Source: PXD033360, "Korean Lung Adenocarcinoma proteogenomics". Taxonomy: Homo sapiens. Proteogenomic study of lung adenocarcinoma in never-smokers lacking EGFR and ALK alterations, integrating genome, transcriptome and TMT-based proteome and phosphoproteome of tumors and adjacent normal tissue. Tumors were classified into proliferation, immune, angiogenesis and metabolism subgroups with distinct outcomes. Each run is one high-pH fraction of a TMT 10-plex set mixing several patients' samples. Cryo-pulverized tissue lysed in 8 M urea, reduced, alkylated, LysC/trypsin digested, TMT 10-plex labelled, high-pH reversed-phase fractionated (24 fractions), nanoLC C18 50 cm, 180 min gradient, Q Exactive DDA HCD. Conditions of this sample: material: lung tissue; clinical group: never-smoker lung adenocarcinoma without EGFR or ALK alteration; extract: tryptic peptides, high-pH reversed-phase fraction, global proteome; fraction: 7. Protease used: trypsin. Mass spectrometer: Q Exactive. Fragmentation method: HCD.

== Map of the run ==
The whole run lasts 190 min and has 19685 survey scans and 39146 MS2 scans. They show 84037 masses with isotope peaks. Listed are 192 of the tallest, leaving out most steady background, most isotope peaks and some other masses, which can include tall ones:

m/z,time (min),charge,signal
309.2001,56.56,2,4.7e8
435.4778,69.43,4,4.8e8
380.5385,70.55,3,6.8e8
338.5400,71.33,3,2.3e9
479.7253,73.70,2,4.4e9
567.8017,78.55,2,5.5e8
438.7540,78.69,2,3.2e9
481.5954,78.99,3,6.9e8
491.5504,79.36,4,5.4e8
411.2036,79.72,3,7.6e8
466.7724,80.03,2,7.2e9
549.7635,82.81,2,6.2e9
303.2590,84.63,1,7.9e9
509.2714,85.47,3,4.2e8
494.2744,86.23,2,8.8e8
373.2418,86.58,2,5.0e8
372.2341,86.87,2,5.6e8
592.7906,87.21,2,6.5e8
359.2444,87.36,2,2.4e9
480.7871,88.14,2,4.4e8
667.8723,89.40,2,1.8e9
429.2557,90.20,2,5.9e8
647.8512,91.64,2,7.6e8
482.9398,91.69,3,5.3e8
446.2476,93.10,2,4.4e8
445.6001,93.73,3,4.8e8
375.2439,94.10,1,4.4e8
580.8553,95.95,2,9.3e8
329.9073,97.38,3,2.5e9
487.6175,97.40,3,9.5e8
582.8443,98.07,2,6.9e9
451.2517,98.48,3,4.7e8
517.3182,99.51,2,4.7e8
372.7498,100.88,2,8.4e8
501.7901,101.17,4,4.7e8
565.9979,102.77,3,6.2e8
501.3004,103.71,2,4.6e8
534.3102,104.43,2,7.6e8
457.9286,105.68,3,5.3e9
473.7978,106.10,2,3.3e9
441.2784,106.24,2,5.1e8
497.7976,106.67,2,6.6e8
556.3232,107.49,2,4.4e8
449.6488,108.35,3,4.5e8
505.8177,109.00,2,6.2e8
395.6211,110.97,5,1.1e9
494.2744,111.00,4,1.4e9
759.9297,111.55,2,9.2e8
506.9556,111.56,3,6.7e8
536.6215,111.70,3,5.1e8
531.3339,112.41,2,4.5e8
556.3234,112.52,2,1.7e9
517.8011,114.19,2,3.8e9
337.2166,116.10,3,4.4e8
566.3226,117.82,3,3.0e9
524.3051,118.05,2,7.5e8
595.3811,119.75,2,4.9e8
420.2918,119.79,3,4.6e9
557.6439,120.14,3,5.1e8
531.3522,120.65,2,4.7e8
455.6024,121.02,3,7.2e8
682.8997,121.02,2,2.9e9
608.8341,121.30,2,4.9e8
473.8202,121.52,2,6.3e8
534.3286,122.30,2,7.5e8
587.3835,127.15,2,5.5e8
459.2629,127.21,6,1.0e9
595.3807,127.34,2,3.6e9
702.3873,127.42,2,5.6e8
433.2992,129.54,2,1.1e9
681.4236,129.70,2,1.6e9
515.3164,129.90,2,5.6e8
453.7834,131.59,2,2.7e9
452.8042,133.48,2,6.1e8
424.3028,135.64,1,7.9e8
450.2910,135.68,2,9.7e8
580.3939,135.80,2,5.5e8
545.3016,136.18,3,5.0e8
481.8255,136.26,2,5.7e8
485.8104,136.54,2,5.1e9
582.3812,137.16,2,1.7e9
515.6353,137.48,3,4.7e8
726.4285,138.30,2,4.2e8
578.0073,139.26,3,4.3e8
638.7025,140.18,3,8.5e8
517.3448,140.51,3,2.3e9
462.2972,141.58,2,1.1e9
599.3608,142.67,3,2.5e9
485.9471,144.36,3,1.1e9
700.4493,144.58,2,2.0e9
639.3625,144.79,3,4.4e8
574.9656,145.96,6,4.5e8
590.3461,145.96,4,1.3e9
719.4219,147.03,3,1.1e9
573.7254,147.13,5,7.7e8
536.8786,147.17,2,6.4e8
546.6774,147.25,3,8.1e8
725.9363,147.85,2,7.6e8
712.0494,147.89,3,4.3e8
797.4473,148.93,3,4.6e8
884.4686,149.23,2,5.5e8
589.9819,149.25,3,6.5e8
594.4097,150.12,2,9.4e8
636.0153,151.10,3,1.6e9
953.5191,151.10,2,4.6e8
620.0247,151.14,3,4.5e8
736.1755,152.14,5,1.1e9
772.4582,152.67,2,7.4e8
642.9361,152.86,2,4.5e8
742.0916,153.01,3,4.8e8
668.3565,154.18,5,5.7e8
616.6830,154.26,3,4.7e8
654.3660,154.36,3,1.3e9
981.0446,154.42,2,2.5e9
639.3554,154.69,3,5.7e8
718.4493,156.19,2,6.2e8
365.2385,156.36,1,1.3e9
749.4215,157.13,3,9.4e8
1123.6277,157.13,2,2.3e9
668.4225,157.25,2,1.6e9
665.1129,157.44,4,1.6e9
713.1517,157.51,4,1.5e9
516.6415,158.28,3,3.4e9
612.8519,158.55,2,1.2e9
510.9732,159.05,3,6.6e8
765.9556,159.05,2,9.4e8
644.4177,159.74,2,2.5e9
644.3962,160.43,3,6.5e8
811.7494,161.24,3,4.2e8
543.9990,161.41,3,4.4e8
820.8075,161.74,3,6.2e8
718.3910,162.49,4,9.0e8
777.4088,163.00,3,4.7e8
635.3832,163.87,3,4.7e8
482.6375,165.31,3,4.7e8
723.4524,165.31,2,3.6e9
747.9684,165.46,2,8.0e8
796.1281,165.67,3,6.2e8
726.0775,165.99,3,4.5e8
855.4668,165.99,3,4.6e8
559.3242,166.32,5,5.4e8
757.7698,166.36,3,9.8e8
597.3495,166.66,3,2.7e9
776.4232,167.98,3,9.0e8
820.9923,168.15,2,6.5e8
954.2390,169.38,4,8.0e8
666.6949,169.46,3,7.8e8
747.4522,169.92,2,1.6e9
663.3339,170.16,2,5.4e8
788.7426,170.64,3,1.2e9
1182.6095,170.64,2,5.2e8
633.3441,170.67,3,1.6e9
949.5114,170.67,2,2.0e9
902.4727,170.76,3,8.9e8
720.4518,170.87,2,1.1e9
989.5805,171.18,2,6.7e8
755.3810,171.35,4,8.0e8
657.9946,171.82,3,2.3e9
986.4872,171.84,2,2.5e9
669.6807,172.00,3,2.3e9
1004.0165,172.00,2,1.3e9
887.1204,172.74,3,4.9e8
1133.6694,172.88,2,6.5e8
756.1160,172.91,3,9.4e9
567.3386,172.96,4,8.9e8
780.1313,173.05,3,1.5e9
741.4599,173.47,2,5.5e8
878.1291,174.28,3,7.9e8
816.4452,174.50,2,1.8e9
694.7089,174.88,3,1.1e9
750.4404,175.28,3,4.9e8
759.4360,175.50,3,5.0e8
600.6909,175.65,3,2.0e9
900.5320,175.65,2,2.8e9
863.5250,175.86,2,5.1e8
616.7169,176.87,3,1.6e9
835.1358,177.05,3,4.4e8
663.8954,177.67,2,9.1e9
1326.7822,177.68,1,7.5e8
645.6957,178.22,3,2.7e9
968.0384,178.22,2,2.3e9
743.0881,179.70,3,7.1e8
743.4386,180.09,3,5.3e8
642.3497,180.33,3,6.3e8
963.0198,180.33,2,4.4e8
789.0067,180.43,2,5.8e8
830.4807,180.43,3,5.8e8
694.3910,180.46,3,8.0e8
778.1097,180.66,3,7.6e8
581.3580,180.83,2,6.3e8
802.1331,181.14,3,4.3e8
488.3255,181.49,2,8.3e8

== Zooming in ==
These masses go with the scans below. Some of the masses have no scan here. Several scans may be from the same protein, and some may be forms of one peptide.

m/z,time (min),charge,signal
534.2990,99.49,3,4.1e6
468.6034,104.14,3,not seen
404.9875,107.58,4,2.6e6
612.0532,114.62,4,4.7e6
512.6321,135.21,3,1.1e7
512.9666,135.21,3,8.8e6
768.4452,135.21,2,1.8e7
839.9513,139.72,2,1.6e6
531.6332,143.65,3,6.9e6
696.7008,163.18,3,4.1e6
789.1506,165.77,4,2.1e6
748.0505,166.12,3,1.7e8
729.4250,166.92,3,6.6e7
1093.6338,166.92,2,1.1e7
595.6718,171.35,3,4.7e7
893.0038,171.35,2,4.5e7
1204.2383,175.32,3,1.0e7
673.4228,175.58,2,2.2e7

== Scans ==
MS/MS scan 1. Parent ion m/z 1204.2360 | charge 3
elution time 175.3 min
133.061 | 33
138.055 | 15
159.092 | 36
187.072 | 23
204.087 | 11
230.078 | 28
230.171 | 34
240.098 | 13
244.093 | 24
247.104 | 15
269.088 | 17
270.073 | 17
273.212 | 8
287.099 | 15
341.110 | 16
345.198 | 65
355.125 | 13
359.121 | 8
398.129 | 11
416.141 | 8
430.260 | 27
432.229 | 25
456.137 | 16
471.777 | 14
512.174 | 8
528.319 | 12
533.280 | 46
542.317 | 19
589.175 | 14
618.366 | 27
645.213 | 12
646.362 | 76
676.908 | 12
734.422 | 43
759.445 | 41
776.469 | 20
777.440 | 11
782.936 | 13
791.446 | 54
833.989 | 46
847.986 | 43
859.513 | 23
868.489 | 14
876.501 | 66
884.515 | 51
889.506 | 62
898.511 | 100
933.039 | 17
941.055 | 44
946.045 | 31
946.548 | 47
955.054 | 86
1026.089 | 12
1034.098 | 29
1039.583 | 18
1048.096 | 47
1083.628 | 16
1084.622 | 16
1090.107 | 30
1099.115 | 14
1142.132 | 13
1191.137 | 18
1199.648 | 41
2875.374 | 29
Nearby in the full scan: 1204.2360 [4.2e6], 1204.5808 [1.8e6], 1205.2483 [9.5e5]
Assignment: [TMT6plex]-DSTLIM[Oxidation]QLLRDNLTLWTSDQQDDDGGEGNN as its M+1 isotope [55%]
Assigned peaks:
* 646.362 = b4
* 345.198 = b1
* 533.280 = b3
* 759.445 = b5
* 159.092 = Imm-W
* 230.171 = intact tag
* 133.061 = y1
* 230.078 = y2-NH3
* 618.366 = a4
* 432.229 = b2
* 244.093 = internal GGE
* 1084.622 = b8-CH4SO isotope
* 1083.628 = b8-CH4SO
* 287.099 = y3-NH3
* 247.104 = y2
* 645.213 = y7-NH3
* 416.141 = y4-NH3
* 359.121 = internal QDD

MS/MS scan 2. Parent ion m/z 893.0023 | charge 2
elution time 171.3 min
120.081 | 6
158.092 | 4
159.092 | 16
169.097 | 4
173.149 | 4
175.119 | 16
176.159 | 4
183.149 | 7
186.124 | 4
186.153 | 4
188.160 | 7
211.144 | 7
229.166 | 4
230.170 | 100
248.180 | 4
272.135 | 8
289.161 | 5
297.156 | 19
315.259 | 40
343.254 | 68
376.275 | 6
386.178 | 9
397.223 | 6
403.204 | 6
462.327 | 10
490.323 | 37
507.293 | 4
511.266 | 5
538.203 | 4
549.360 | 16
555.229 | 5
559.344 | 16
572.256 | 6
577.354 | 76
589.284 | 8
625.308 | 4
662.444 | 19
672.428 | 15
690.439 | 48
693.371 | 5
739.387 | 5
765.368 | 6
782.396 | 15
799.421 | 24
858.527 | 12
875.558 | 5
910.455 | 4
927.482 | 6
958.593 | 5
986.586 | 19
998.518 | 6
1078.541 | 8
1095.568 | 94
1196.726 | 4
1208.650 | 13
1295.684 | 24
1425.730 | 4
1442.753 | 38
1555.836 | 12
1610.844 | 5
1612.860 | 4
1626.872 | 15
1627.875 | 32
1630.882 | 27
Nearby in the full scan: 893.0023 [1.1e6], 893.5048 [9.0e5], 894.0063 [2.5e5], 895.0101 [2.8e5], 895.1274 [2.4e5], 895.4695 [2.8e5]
Assignment: [TMT6plex]-LFSLPAQPLWNNR [99%]
Assigned peaks:
* 230.170 = intact tag
* 1095.568 = y9
* 577.354 = b3
* 343.254 = b1
* 690.439 = b4
* 315.259 = a1
* 1442.753 = y12
* 490.323 = b2
* 1295.684 = y11
* 799.421 = y6
* 297.156 = internal PAQ
* 662.444 = a4
* 986.586 = b7
* 159.092 = Imm-W
* 559.344 = b3-H2O
* 175.119 = y1
* 549.360 = a3
* 782.396 = y6-NH3
* 672.428 = b4-H2O
* 1208.650 = y10
* 858.527 = b6
* 462.327 = a2
* 386.178 = y3-NH3
* 1078.541 = y9-NH3
* 589.284 = y4
* 272.135 = y2-NH3
* 183.149 = internal LP-CO
* 211.144 = internal LP
* 572.256 = y4-NH3
* 397.223 = internal PLW
* 927.482 = y7
* 403.204 = y3
* 998.518 = y8
* 120.081 = Imm-F
* 511.266 = internal PLWN
* 958.593 = a7
* 693.371 = internal PAQPLW
* 289.161 = y2
* 507.293 = internal PAQPL
* 910.455 = y7-NH3
* 625.308 = internal PLWNN
* 169.097 = internal PA
* 158.092 = y1-NH3
* 1425.730 = y12-NH3
* 1196.726 = b9

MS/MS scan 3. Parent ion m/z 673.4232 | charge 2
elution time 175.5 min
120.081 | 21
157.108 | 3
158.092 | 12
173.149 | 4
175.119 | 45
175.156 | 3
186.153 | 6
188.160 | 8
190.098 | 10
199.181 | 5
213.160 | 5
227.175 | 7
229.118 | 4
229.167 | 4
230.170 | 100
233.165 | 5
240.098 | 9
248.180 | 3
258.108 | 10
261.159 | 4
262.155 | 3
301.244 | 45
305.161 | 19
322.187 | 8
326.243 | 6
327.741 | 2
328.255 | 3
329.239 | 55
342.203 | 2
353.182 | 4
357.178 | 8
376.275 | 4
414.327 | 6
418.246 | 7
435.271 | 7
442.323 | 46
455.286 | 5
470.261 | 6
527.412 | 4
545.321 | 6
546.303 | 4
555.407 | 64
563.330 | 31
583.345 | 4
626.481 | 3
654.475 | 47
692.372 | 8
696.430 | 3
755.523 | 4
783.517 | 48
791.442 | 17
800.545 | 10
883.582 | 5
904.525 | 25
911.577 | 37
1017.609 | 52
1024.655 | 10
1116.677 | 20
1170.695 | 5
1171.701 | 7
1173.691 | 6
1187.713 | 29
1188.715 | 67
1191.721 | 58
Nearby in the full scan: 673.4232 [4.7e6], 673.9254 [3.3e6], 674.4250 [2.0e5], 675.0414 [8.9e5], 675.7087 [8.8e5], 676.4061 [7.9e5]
Assignment: [TMT6plex]-VLLVEQLFR [99%]
Assigned peaks:
* 230.170 = intact tag
* 555.407 = b3
* 329.239 = b1
* 1017.609 = y8
* 783.517 = b5
* 654.475 = b4
* 442.323 = b2
* 301.244 = a1
* 175.119 = y1
* 911.577 = b6
* 563.330 = y4
* 904.525 = y7
* 120.081 = Imm-F
* 305.161 = y2-NH3
* 791.442 = y6
* 158.092 = y1-NH3
* 1024.655 = b7
* 258.108 = internal EQ
* 240.098 = internal EQ-H2O
* 692.372 = y5
* 357.178 = internal VEQ
* 322.187 = y2
* 227.175 = internal LL
* 435.271 = y3
* 418.246 = y3-NH3
* 414.327 = a2
* 470.261 = internal LVEQ
* 326.243 = internal LLV
* 545.321 = y4-H2O
* 213.160 = internal LV
* 455.286 = internal LLVE
* 233.165 = internal LF-CO
* 199.181 = internal LL-CO
* 883.582 = a6
* 527.412 = a3
* 546.303 = y4-NH3
* 229.118 = internal VE
* 755.523 = a5
* 261.159 = internal LF
* 157.108 = y1-H2O
* 626.481 = a4
* 342.203 = internal LVE

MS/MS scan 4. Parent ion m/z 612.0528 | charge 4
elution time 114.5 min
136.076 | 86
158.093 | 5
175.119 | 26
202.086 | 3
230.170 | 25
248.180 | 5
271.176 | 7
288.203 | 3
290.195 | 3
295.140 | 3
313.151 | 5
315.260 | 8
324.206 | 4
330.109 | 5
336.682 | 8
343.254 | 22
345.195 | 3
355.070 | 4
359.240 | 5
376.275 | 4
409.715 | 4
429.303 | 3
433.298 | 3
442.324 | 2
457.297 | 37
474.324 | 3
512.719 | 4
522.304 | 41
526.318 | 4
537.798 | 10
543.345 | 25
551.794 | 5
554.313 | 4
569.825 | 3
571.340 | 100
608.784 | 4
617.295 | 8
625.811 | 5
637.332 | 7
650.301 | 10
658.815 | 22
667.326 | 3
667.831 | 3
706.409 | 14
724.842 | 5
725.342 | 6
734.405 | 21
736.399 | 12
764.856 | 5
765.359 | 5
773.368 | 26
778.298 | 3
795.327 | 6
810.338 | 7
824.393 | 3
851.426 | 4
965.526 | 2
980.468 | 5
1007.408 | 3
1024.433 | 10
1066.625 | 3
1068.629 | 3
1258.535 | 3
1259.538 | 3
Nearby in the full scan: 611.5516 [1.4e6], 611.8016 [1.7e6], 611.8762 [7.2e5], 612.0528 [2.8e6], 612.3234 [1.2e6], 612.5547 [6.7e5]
Assignment: [TMT6plex]-INNYTPDM[Oxidation]NREDVDYAIR as its M+1 isotope [80%]; or [TMT6plex]-INNYTP[Oxidation]DMNREDVDYAIR as its M+1 isotope [10%]
The site of the modification is ambiguous.
Assigned peaks (best match):
* 571.340 = b3
* 136.076 = Imm-Y
* 522.304 = y4
* 457.297 = b2
* 175.119 = y1
* 543.345 = a3
* 230.170 = intact tag
* 343.254 = b1
* 734.405 = b4
* 706.409 = a4
* 736.399 = y6
* 315.260 = a1
* 617.295 = y10-NH3^2
* 637.332 = y5
* 271.176 = y2-NH3
* 980.468 = y8
* 625.811 = y10^2
* 359.240 = y3
* 158.093 = y1-NH3
* 851.426 = y7
* 554.313 = b3-NH3
* 288.203 = y2
* 429.303 = a2

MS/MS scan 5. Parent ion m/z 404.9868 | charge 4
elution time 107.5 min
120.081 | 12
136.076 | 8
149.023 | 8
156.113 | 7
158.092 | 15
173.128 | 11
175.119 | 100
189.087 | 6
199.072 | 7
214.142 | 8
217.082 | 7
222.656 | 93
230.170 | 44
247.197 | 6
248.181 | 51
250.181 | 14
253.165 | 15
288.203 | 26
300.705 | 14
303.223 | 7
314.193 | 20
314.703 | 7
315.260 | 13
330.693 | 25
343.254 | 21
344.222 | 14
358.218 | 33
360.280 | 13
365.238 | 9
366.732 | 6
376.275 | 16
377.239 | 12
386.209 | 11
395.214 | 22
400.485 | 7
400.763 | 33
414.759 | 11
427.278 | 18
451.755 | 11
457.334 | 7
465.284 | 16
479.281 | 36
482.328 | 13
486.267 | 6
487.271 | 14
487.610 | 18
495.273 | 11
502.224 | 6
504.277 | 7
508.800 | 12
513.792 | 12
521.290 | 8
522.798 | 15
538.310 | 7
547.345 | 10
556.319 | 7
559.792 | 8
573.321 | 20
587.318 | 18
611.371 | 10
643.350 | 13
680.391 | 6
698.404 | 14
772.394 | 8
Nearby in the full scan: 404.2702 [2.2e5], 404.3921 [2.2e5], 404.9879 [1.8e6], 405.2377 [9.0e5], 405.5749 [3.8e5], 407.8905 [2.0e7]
Assignment: [TMT6plex]-LRVAEMSRAQAR [20%]; or [TMT6plex]-TLGGLEMELRLR [10%]
The evidence is split between these peptides.
Assigned peaks (best match):
* 175.119 = y1
* 230.170 = intact tag
* 343.254 = b1
* 158.092 = y1-NH3
* 250.181 = b2^2
* 482.328 = b2-NH3
* 315.260 = a1
* 559.792 = y10^2
* 400.485 = precursor-H2O^4

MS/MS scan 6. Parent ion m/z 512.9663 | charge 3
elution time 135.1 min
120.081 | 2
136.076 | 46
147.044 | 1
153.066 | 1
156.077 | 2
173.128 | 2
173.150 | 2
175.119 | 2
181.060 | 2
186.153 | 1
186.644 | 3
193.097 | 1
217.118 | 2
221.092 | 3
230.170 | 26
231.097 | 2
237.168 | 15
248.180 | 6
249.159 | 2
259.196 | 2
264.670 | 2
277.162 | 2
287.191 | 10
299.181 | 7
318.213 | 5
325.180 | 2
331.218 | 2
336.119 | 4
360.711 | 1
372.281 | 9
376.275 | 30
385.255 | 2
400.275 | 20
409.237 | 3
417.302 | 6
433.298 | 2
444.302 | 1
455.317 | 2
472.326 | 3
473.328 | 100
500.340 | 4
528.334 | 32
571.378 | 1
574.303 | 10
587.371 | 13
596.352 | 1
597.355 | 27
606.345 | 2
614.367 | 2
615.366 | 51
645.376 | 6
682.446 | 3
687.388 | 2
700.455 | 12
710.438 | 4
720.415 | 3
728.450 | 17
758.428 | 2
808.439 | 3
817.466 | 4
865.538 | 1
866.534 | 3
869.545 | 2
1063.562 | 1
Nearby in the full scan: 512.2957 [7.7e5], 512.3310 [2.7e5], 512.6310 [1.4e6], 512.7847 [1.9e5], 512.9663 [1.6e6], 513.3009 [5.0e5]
Assignment: [TMT6plex]-GIQSLYGDPK[TMT6plex] as its M+1 isotope [99%]
Assigned peaks:
* 473.328 = y2
* 615.366 = b4
* 136.076 = Imm-Y
* 528.334 = b3
* 376.275 = y1
* 597.355 = b4-H2O
* 230.170 = intact tag
* 400.275 = b2
* 728.450 = b5
* 237.168 = y2^2
* 587.371 = a4
* 700.455 = a5
* 287.191 = b1
* 372.281 = a2
* 645.376 = y4
* 336.119 = internal YGD
* 710.438 = b5-H2O
* 500.340 = a3
* 221.092 = internal YG
* 808.439 = y5
* 259.196 = a1
* 455.317 = y2-H2O
* 193.097 = internal YG-CO
* 1063.562 = b8

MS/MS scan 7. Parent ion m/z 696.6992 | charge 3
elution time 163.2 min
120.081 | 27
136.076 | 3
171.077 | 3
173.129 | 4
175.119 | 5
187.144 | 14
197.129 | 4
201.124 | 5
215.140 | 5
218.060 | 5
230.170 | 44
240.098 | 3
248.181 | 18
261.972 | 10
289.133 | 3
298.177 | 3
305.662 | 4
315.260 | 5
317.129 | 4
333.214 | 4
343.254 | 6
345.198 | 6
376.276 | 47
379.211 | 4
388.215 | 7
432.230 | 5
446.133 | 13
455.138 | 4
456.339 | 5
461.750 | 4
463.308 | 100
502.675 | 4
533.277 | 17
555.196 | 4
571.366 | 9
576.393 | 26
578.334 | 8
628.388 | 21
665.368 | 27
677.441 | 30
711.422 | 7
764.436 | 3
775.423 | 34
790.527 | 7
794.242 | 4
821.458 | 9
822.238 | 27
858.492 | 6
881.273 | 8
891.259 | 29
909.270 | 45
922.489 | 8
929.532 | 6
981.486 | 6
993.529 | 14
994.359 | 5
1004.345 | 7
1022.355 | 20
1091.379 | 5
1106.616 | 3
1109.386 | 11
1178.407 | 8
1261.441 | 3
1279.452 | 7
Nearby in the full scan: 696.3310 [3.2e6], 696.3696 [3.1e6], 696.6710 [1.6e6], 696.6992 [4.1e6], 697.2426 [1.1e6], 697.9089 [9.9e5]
Assignment: [TMT6plex]-ILDGM[Oxidation]FAIC[Carbamidomethyl]GVSDSK[TMT6plex] as its M+1 isotope [90%]
Assigned peaks:
* 463.308 = y2
* 376.276 = y1
* 230.170 = intact tag
* 775.423 = b5
* 665.368 = y4
* 120.081 = Imm-F
* 628.388 = b4
* 993.529 = b7
* 571.366 = b3
* 821.458 = y6
* 578.334 = y3
* 922.489 = b6
* 711.422 = b5-CH4SO
* 929.532 = b7-CH4SO
* 981.486 = y7
* 858.492 = b6-CH4SO
* 343.254 = b1
* 456.339 = b2
* 218.060 = internal C[Carbamidomethyl]G
* 315.260 = a1
* 317.129 = internal C[Carbamidomethyl]GV
* 1106.616 = b8
* 764.436 = y5

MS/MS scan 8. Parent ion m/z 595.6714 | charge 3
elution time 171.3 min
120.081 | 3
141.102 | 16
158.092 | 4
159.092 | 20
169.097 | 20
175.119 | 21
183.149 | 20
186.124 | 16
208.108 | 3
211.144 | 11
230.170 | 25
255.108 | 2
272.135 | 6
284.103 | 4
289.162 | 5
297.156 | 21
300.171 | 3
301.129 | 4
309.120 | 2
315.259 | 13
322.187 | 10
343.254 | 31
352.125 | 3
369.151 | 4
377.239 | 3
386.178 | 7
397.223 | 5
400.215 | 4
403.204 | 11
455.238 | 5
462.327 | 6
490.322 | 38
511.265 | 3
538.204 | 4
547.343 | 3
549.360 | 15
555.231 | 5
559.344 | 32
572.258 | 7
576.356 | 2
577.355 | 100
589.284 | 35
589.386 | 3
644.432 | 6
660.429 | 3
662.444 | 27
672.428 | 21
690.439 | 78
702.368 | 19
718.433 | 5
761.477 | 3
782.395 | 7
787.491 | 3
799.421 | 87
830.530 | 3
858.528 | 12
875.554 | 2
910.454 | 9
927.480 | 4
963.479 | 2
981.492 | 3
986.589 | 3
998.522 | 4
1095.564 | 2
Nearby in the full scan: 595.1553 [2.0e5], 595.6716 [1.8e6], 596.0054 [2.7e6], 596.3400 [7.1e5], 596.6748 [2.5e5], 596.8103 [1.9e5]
Same neutral mass as scan 2, at another charge and at about the same time. The peaks in common include scan 2's y1, y2, y3, y4, y6, y7, y8 and y9.
Assignment: [TMT6plex]-LFSLPAQPLWNNR [99%]
Assigned peaks:
* 577.355 = b3
* 799.421 = y6
* 690.439 = b4
* 490.322 = b2
* 589.284 = y4
* 559.344 = b3-H2O
* 343.254 = b1
* 662.444 = a4
* 230.170 = intact tag
* 297.156 = internal PAQ
* 672.428 = b4-H2O
* 175.119 = y1
* 169.097 = internal PA
* 183.149 = internal LP-CO
* 159.092 = Imm-W
* 702.368 = y5
* 141.102 = internal PA-CO
* 549.360 = a3
* 315.259 = a1
* 858.528 = b6
* 211.144 = internal LP
* 403.204 = y3
* 910.454 = y7-NH3
* 782.395 = y6-NH3
* 386.178 = y3-NH3
* 572.258 = y4-NH3
* 462.327 = a2
* 272.135 = y2-NH3
* 397.223 = internal PLW
* 289.162 = y2
* 158.092 = y1-NH3
* 400.215 = y6^2
* 998.522 = y8
* 301.129 = internal WN
* 927.480 = y7
* 981.492 = y8-NH3
* 787.491 = b5
* 300.171 = internal LW
* 830.530 = a6
* 986.589 = b7
* 511.265 = internal PLWN
* 120.081 = Imm-F
* 1095.564 = y9

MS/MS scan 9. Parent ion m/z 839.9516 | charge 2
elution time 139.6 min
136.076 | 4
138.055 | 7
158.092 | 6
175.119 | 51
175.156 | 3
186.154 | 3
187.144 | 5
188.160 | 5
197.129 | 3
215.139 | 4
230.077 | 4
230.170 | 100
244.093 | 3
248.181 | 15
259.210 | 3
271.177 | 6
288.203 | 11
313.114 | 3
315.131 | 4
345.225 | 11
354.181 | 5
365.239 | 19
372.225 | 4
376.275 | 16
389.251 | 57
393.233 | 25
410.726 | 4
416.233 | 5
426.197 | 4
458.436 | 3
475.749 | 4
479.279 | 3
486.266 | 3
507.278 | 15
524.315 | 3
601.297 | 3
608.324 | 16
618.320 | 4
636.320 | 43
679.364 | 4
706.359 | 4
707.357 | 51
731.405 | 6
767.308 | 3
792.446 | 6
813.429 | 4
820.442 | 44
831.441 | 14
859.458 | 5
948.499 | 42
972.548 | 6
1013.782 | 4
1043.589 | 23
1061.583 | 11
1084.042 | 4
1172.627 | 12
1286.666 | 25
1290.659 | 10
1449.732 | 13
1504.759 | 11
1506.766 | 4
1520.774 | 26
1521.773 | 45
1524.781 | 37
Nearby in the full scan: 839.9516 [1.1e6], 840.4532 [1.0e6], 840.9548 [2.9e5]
Assignment: [TMT6plex]-YNEALQINDTIR [99%]
Assigned peaks:
* 230.170 = intact tag
* 389.251 = y3
* 707.357 = b4
* 175.119 = y1
* 820.442 = b5
* 636.320 = b3
* 948.499 = b6
* 393.233 = b1
* 1286.666 = y11
* 1043.589 = y9
* 365.239 = a1
* 608.324 = a3
* 507.278 = b2
* 831.441 = precursor-NH3^2
* 1172.627 = y10
* 1061.583 = b7
* 288.203 = y2
* 1290.659 = b9
* 271.177 = y2-NH3
* 792.446 = a5
* 158.092 = y1-NH3
* 731.405 = y6
* 972.548 = y8
* 187.144 = internal TI-CO
* 859.458 = y7
* 230.077 = internal ND
* 679.364 = a4
* 136.076 = Imm-Y
* 215.139 = internal TI
* 618.320 = y5
* 372.225 = y3-NH3
* 315.131 = internal NEA
* 601.297 = y5-NH3
* 197.129 = internal TI-H2O
* 244.093 = internal NE
* 479.279 = a2
* 486.266 = y4-H2O

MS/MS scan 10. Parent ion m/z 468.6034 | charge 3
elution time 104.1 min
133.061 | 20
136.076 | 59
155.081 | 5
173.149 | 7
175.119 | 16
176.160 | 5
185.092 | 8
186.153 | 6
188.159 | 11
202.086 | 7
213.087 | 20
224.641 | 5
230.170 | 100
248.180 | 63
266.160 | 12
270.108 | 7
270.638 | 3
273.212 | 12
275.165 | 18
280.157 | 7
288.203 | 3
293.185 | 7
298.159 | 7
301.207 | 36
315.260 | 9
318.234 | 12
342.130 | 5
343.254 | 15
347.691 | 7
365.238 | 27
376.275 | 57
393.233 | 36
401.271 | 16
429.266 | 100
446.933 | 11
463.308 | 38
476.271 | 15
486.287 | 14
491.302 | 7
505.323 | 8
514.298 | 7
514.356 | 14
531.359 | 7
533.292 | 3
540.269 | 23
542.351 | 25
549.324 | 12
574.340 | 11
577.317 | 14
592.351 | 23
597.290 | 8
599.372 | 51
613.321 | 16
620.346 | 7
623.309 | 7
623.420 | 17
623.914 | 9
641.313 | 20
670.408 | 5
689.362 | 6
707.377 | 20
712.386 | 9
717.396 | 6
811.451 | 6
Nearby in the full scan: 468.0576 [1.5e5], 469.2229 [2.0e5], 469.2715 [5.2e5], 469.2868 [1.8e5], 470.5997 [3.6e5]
Assignment: [TMT6plex]-AQLGPDESK[TMT6plex] as its M+1 isotope [99%]
Assigned peaks:
* 230.170 = intact tag
* 429.266 = b2
* 376.275 = y1
* 599.372 = b4
* 463.308 = y2
* 301.207 = b1
* 542.351 = b3
* 592.351 = y3
* 707.377 = y4
* 401.271 = a2
* 514.356 = a3
* 273.212 = a1
* 574.340 = y3-H2O
* 270.108 = internal GPD
* 811.451 = b6
* 689.362 = y4-H2O
* 342.130 = internal PDE

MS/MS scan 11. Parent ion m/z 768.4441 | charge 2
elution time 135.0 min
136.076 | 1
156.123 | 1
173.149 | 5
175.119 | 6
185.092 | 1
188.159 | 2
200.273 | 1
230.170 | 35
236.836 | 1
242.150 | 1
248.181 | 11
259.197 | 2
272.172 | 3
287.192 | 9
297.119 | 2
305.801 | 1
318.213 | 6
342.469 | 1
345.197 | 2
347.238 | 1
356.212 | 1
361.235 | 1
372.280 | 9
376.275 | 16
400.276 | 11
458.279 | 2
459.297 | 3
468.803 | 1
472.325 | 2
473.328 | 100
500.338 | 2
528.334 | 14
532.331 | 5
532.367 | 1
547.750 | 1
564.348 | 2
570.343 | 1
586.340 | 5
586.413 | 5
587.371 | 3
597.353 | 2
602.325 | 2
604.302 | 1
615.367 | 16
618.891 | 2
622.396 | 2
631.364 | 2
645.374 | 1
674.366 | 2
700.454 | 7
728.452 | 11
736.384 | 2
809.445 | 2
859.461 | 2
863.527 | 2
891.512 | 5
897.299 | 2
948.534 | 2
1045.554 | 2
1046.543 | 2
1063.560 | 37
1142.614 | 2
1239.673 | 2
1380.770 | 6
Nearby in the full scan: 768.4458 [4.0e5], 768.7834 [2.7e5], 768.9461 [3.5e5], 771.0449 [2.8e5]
Assignment: [TMT6plex]-GIQSLYGDPK[TMT6plex] [99%]
Assigned peaks:
* 473.328 = y2
* 1063.560 = b8
* 230.170 = intact tag
* 376.275 = y1
* 615.367 = b4
* 528.334 = b3
* 400.276 = b2
* 728.452 = b5
* 372.280 = a2
* 287.192 = b1
* 700.454 = a5
* 891.512 = b6
* 587.371 = a4
* 597.353 = b4-H2O
* 259.197 = a1
* 1045.554 = b8-H2O
* 1142.614 = b9-H2O
* 1046.543 = b8-NH3
* 948.534 = b7
* 500.338 = a3
* 645.374 = y4
* 570.343 = y3-H2O
* 136.076 = Imm-Y
* 242.150 = internal IQ

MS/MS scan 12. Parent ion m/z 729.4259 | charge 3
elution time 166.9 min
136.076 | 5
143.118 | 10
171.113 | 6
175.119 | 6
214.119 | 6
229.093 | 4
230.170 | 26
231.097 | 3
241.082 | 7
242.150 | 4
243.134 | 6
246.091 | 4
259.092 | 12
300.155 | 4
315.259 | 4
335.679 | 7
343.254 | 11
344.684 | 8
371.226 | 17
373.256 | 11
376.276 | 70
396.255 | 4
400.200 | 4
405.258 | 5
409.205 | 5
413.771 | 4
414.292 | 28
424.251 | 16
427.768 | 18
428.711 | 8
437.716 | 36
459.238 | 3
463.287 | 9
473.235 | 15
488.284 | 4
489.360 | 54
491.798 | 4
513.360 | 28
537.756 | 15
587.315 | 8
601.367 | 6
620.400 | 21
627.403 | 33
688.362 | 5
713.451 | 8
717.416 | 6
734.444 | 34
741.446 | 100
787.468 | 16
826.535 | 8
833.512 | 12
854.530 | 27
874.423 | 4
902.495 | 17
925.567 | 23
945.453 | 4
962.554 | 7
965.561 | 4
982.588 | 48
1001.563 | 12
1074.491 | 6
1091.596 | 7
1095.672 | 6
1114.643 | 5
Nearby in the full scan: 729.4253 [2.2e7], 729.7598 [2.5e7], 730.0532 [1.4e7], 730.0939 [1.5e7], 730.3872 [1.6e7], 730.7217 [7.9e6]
Assignment: [TMT6plex]-LAVNNIAGIEEVNMIK[TMT6plex] [99%]
Assigned peaks:
* 741.446 = b5
* 376.276 = y1
* 489.360 = y2
* 982.588 = b8
* 734.444 = y4
* 627.403 = b4
* 414.292 = b2
* 513.360 = b3
* 854.530 = b6
* 230.170 = intact tag
* 925.567 = b7
* 620.400 = y3
* 833.512 = y5
* 259.092 = internal EE
* 343.254 = b1
* 143.118 = internal AV-CO
* 713.451 = a5
* 826.535 = a6
* 241.082 = internal EE-H2O
* 1091.596 = y7
* 962.554 = y6
* 171.113 = internal AV
* 1095.672 = b9
* 243.134 = internal IE
* 717.416 = y4-NH3
* 214.119 = internal VN
* 229.093 = internal NN
* 965.561 = b8-NH3
* 315.259 = a1
* 242.150 = internal IAG
* 246.091 = internal NM
* 300.155 = internal GIE
* 231.097 = internal EE-CO
Looks chimeric with: [TMT6plex]-GHYTEGAELVDSVLDVVR/3 at m/z 730.05, with y1 175.119, y3 373.256, b2 424.251, y4 488.284, b3 587.315, y5 601.367, b4 688.362, y7 787.468, b6 874.423, y8 902.495, y9 1001.563, y10 1114.643

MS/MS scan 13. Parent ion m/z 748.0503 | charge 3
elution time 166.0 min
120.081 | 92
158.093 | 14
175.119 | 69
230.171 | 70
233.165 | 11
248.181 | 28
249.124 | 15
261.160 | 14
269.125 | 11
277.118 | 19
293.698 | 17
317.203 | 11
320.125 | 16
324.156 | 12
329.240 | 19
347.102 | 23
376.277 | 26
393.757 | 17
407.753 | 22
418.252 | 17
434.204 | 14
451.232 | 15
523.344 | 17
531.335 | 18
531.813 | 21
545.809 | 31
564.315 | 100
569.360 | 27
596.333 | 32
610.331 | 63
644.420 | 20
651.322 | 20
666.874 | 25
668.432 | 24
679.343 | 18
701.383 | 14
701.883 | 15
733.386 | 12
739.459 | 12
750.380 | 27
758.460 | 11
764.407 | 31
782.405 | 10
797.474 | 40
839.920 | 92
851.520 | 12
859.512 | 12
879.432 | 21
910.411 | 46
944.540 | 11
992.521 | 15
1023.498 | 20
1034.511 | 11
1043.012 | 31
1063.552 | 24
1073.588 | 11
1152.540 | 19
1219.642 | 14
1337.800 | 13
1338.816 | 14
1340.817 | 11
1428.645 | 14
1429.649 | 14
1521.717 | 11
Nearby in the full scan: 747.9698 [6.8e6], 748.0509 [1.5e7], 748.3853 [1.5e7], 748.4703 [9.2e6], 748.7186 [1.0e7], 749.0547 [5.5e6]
Assignment: [TMT6plex]-VTRVEFEELC[Carbamidomethyl]ADLFER [99%]
Assigned peaks:
* 564.315 = y4
* 120.081 = Imm-F
* 839.920 = b12^2
* 230.171 = intact tag
* 175.119 = y1
* 610.331 = b8^2
* 910.411 = y7
* 797.474 = b5-NH3
* 545.809 = b7^2
* 569.360 = b3-NH3
* 750.380 = y6
* 666.874 = b9^2
* 668.432 = b4-NH3
* 347.102 = internal C[Carbamidomethyl]AD
* 407.753 = b5^2
* 1023.498 = y8
* 329.240 = b1
* 1152.540 = y9
* 277.118 = internal EF
* 679.343 = y5
* 293.698 = b3^2
* 451.232 = y3
* 249.124 = internal EF-CO
* 434.204 = y3-NH3
* 261.160 = internal LF
* 1429.649 = y11 isotope
* 1428.645 = y11
* 158.093 = y1-NH3
* 1073.588 = b7-NH3
* 944.540 = b6-NH3
* 233.165 = internal LF-CO
* 1034.511 = b15^2
* 782.405 = b11^2
Looks chimeric with: [TMT6plex]-STLINTLFK[TMT6plex]/2 at m/z 747.97, with y1 376.277, b2 418.252, y2 523.344, b3 531.335, b4 644.420, b5 758.460, y5 851.520, b6 859.512

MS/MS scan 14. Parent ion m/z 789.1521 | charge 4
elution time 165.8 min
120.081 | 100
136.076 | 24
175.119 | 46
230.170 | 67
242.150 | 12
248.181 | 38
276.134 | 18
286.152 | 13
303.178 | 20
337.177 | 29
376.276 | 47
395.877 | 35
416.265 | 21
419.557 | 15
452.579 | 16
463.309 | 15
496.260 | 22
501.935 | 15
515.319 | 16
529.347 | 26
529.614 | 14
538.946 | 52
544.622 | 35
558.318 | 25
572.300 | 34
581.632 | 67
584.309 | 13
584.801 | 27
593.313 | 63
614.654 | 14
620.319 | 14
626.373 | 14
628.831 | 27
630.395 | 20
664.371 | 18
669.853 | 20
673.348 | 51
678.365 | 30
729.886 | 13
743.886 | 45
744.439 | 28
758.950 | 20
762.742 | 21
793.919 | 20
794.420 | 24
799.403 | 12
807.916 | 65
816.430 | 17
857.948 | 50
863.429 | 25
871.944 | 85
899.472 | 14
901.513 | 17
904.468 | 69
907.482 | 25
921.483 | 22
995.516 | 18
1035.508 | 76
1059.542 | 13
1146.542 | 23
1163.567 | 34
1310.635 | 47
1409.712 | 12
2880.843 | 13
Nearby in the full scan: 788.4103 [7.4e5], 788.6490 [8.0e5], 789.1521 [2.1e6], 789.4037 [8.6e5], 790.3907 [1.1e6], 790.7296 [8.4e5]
Assignment: [TMT6plex]-GRDDLRQDAVMQQVFQMC[Carbamidomethyl]NTLLQR as its M+2 isotope [99%]
Assigned peaks:
* 120.081 = Imm-F
* 871.944 = b13^2
* 1035.508 = y8
* 904.468 = y7
* 581.632 = b13^3
* 230.170 = intact tag
* 807.916 = b12^2
* 593.313 = b8^2
* 538.946 = b12^3
* 673.348 = b4
* 1310.635 = y10
* 175.119 = y1
* 743.886 = b11^2
* 395.877 = b8^3
* 1163.567 = y9
* 678.365 = b10^2
* 337.177 = b4^2
* 744.439 = y6
* 628.831 = b9^2
* 584.801 = b8-NH3^2
* 529.347 = y4
* 558.318 = b3
* 863.429 = b13-NH3^2
* 1146.542 = y9-NH3
* 921.483 = b14^2
* 496.260 = b11^3
* 416.265 = y3
* 303.178 = y2
* 630.395 = y5
* 669.853 = b10-NH3^2
* 276.134 = internal FQ
* 452.579 = b10^3
* 419.557 = b9^3
* 614.654 = b14^3
* 620.319 = b9-NH3^2
* 584.309 = b8-H2O^2
* 286.152 = y2-NH3
* 242.150 = internal LQ
* 799.403 = b12-NH3^2
* 1409.712 = y11

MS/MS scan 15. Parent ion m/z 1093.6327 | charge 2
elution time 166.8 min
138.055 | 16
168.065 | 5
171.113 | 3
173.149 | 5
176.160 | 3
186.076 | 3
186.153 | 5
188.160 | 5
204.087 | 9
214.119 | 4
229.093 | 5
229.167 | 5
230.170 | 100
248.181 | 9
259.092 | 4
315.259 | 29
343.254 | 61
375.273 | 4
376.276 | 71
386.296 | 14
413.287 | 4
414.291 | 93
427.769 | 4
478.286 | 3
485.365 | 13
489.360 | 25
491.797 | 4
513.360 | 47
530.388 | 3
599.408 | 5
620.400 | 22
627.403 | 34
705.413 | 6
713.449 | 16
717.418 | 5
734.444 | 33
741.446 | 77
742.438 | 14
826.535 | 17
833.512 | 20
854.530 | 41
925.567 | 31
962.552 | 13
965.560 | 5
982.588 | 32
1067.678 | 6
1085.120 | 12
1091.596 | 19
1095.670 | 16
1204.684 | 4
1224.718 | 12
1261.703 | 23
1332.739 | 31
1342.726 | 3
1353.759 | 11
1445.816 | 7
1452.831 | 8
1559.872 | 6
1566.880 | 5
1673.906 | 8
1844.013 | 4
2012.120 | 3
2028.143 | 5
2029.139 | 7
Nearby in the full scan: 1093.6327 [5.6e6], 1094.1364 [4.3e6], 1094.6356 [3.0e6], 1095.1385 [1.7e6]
The same neutral mass as scan 12, in a different charge state and at about the same time. Recurring here: scan 12's b9, y1, y2, y3, y4, y5, y6 and y7.
Assignment: [TMT6plex]-LAVNNIAGIEEVNMIK[TMT6plex] [99%]
Assigned peaks:
* 230.170 = intact tag
* 414.291 = b2
* 741.446 = b5
* 376.276 = y1
* 343.254 = b1
* 513.360 = b3
* 854.530 = b6
* 627.403 = b4
* 734.444 = y4
* 982.588 = b8
* 925.567 = b7
* 1332.739 = y10
* 315.259 = a1
* 489.360 = y2
* 1261.703 = y9
* 620.400 = y3
* 833.512 = y5
* 1091.596 = y7
* 826.535 = a6
* 1095.670 = b9
* 713.449 = a5
* 386.296 = a2
* 962.552 = y6
* 485.365 = a3
* 1224.718 = b10
* 1085.120 = precursor-NH3^2
* 1353.759 = b11
* 1673.906 = y13
* 1452.831 = b12
* 1445.816 = y11
* 1559.872 = y12
* 1067.678 = a9
* 1566.880 = b13
* 229.093 = internal NN
* 717.418 = y4-NH3
* 599.408 = a4
* 965.560 = b8-NH3
* 1204.684 = y8
* 1844.013 = y15
* 259.092 = internal EE
* 214.119 = internal VN
* 171.113 = internal AV

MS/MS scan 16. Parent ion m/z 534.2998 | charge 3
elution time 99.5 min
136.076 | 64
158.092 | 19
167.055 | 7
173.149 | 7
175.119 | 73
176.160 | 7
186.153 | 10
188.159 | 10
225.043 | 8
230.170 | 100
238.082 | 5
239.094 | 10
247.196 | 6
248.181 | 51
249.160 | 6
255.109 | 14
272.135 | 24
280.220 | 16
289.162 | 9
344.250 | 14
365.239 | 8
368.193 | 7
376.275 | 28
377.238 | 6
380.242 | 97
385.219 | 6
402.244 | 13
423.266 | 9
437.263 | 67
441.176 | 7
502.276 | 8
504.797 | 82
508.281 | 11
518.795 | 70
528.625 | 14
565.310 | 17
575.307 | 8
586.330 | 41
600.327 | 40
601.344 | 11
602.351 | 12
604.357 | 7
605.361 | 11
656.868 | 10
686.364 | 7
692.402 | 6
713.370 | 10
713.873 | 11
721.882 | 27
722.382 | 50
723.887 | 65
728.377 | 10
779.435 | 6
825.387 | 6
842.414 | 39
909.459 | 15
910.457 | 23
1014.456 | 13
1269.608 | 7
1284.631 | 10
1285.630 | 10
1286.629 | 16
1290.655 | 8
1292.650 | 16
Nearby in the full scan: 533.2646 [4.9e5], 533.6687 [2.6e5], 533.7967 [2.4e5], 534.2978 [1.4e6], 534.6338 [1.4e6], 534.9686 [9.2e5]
Assignment: [TMT6plex]-K[TMT6plex]GDNYYLNR [99%]
Assigned peaks:
* 230.170 = intact tag
* 380.242 = b3^2
* 175.119 = y1
* 518.795 = b5^2
* 437.263 = b4^2
* 136.076 = Imm-Y
* 600.327 = b6^2
* 842.414 = y6
* 272.135 = y2-NH3
* 158.092 = y1-NH3
* 565.310 = y4
* 528.625 = precursor-NH3^3
* 1014.456 = y8
* 402.244 = y3
* 728.377 = y5
* 656.868 = b7^2
* 289.162 = y2
* 441.176 = internal NYY
* 385.219 = y3-NH3
* 825.387 = y6-NH3

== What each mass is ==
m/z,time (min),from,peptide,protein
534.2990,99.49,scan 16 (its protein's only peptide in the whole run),[TMT6plex]-K[TMT6plex]GDNYYLNR,FARS2 (rests on one peptide)
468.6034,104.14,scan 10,[TMT6plex]-AQLGPDESK[TMT6plex] as its M+1 isotope,HARS1
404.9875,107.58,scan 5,[TMT6plex]-LRVAEMSRAQAR (only a guess),-
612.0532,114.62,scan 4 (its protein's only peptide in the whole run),[TMT6plex]-INNYTPDM[Oxidation]NREDVDYAIR as its M+1 isotope (site uncertain),MMP12 (rests on one peptide)
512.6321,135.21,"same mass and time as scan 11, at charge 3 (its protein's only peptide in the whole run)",[TMT6plex]-GIQSLYGDPK[TMT6plex],MMP12 (rests on one peptide)
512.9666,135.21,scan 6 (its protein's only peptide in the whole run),[TMT6plex]-GIQSLYGDPK[TMT6plex] as its M+1 isotope,MMP12 (rests on one peptide)
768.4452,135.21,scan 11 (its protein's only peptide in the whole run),[TMT6plex]-GIQSLYGDPK[TMT6plex],MMP12 (rests on one peptide)
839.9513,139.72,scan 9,[TMT6plex]-YNEALQINDTIR,IFIH1
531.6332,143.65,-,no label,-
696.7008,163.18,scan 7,[TMT6plex]-ILDGM[Oxidation]FAIC[Carbamidomethyl]GVSDSK[TMT6plex] as its M+1 isotope,HARS1
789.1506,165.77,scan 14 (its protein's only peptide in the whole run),[TMT6plex]-GRDDLRQDAVMQQVFQMC[Carbamidomethyl]NTLLQR as its M+2 isotope,ATM (rests on one peptide)
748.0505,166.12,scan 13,[TMT6plex]-VTRVEFEELC[Carbamidomethyl]ADLFER,HYOU1
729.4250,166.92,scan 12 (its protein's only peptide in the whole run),[TMT6plex]-LAVNNIAGIEEVNMIK[TMT6plex],BTF3L4 (rests on one peptide)
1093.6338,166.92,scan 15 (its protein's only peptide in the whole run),[TMT6plex]-LAVNNIAGIEEVNMIK[TMT6plex],BTF3L4 (rests on one peptide)
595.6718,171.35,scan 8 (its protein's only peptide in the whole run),[TMT6plex]-LFSLPAQPLWNNR,RAD21 (rests on one peptide)
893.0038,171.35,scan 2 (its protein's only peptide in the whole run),[TMT6plex]-LFSLPAQPLWNNR,RAD21 (rests on one peptide)
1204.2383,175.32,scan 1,[TMT6plex]-DSTLIM[Oxidation]QLLRDNLTLWTSDQQDDDGGEGNN as its M+1 isotope (uncertain),"YWHAG, if the peptide is right"
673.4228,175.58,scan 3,[TMT6plex]-VLLVEQLFR,IFIH1

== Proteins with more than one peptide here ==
- Scans 3 and 9: 2 peptides of Interferon-induced helicase C domain-containing protein 1 (IFIH1, Q9BYX4). These scans cover residues 366-374 and 607-618 of its 1025 residues.
- Scans 4, 6 and 11: 2 peptides of Macrophage metalloelastase (MMP12, P39900). These scans cover residues 118-135 and 257-266 of its 470 residues.
- Scans 7 and 10: 2 peptides of Histidine--tRNA ligase, cytoplasmic (HARS1, P12081). These scans cover residues 43-51 and 216-230 of its 509 residues.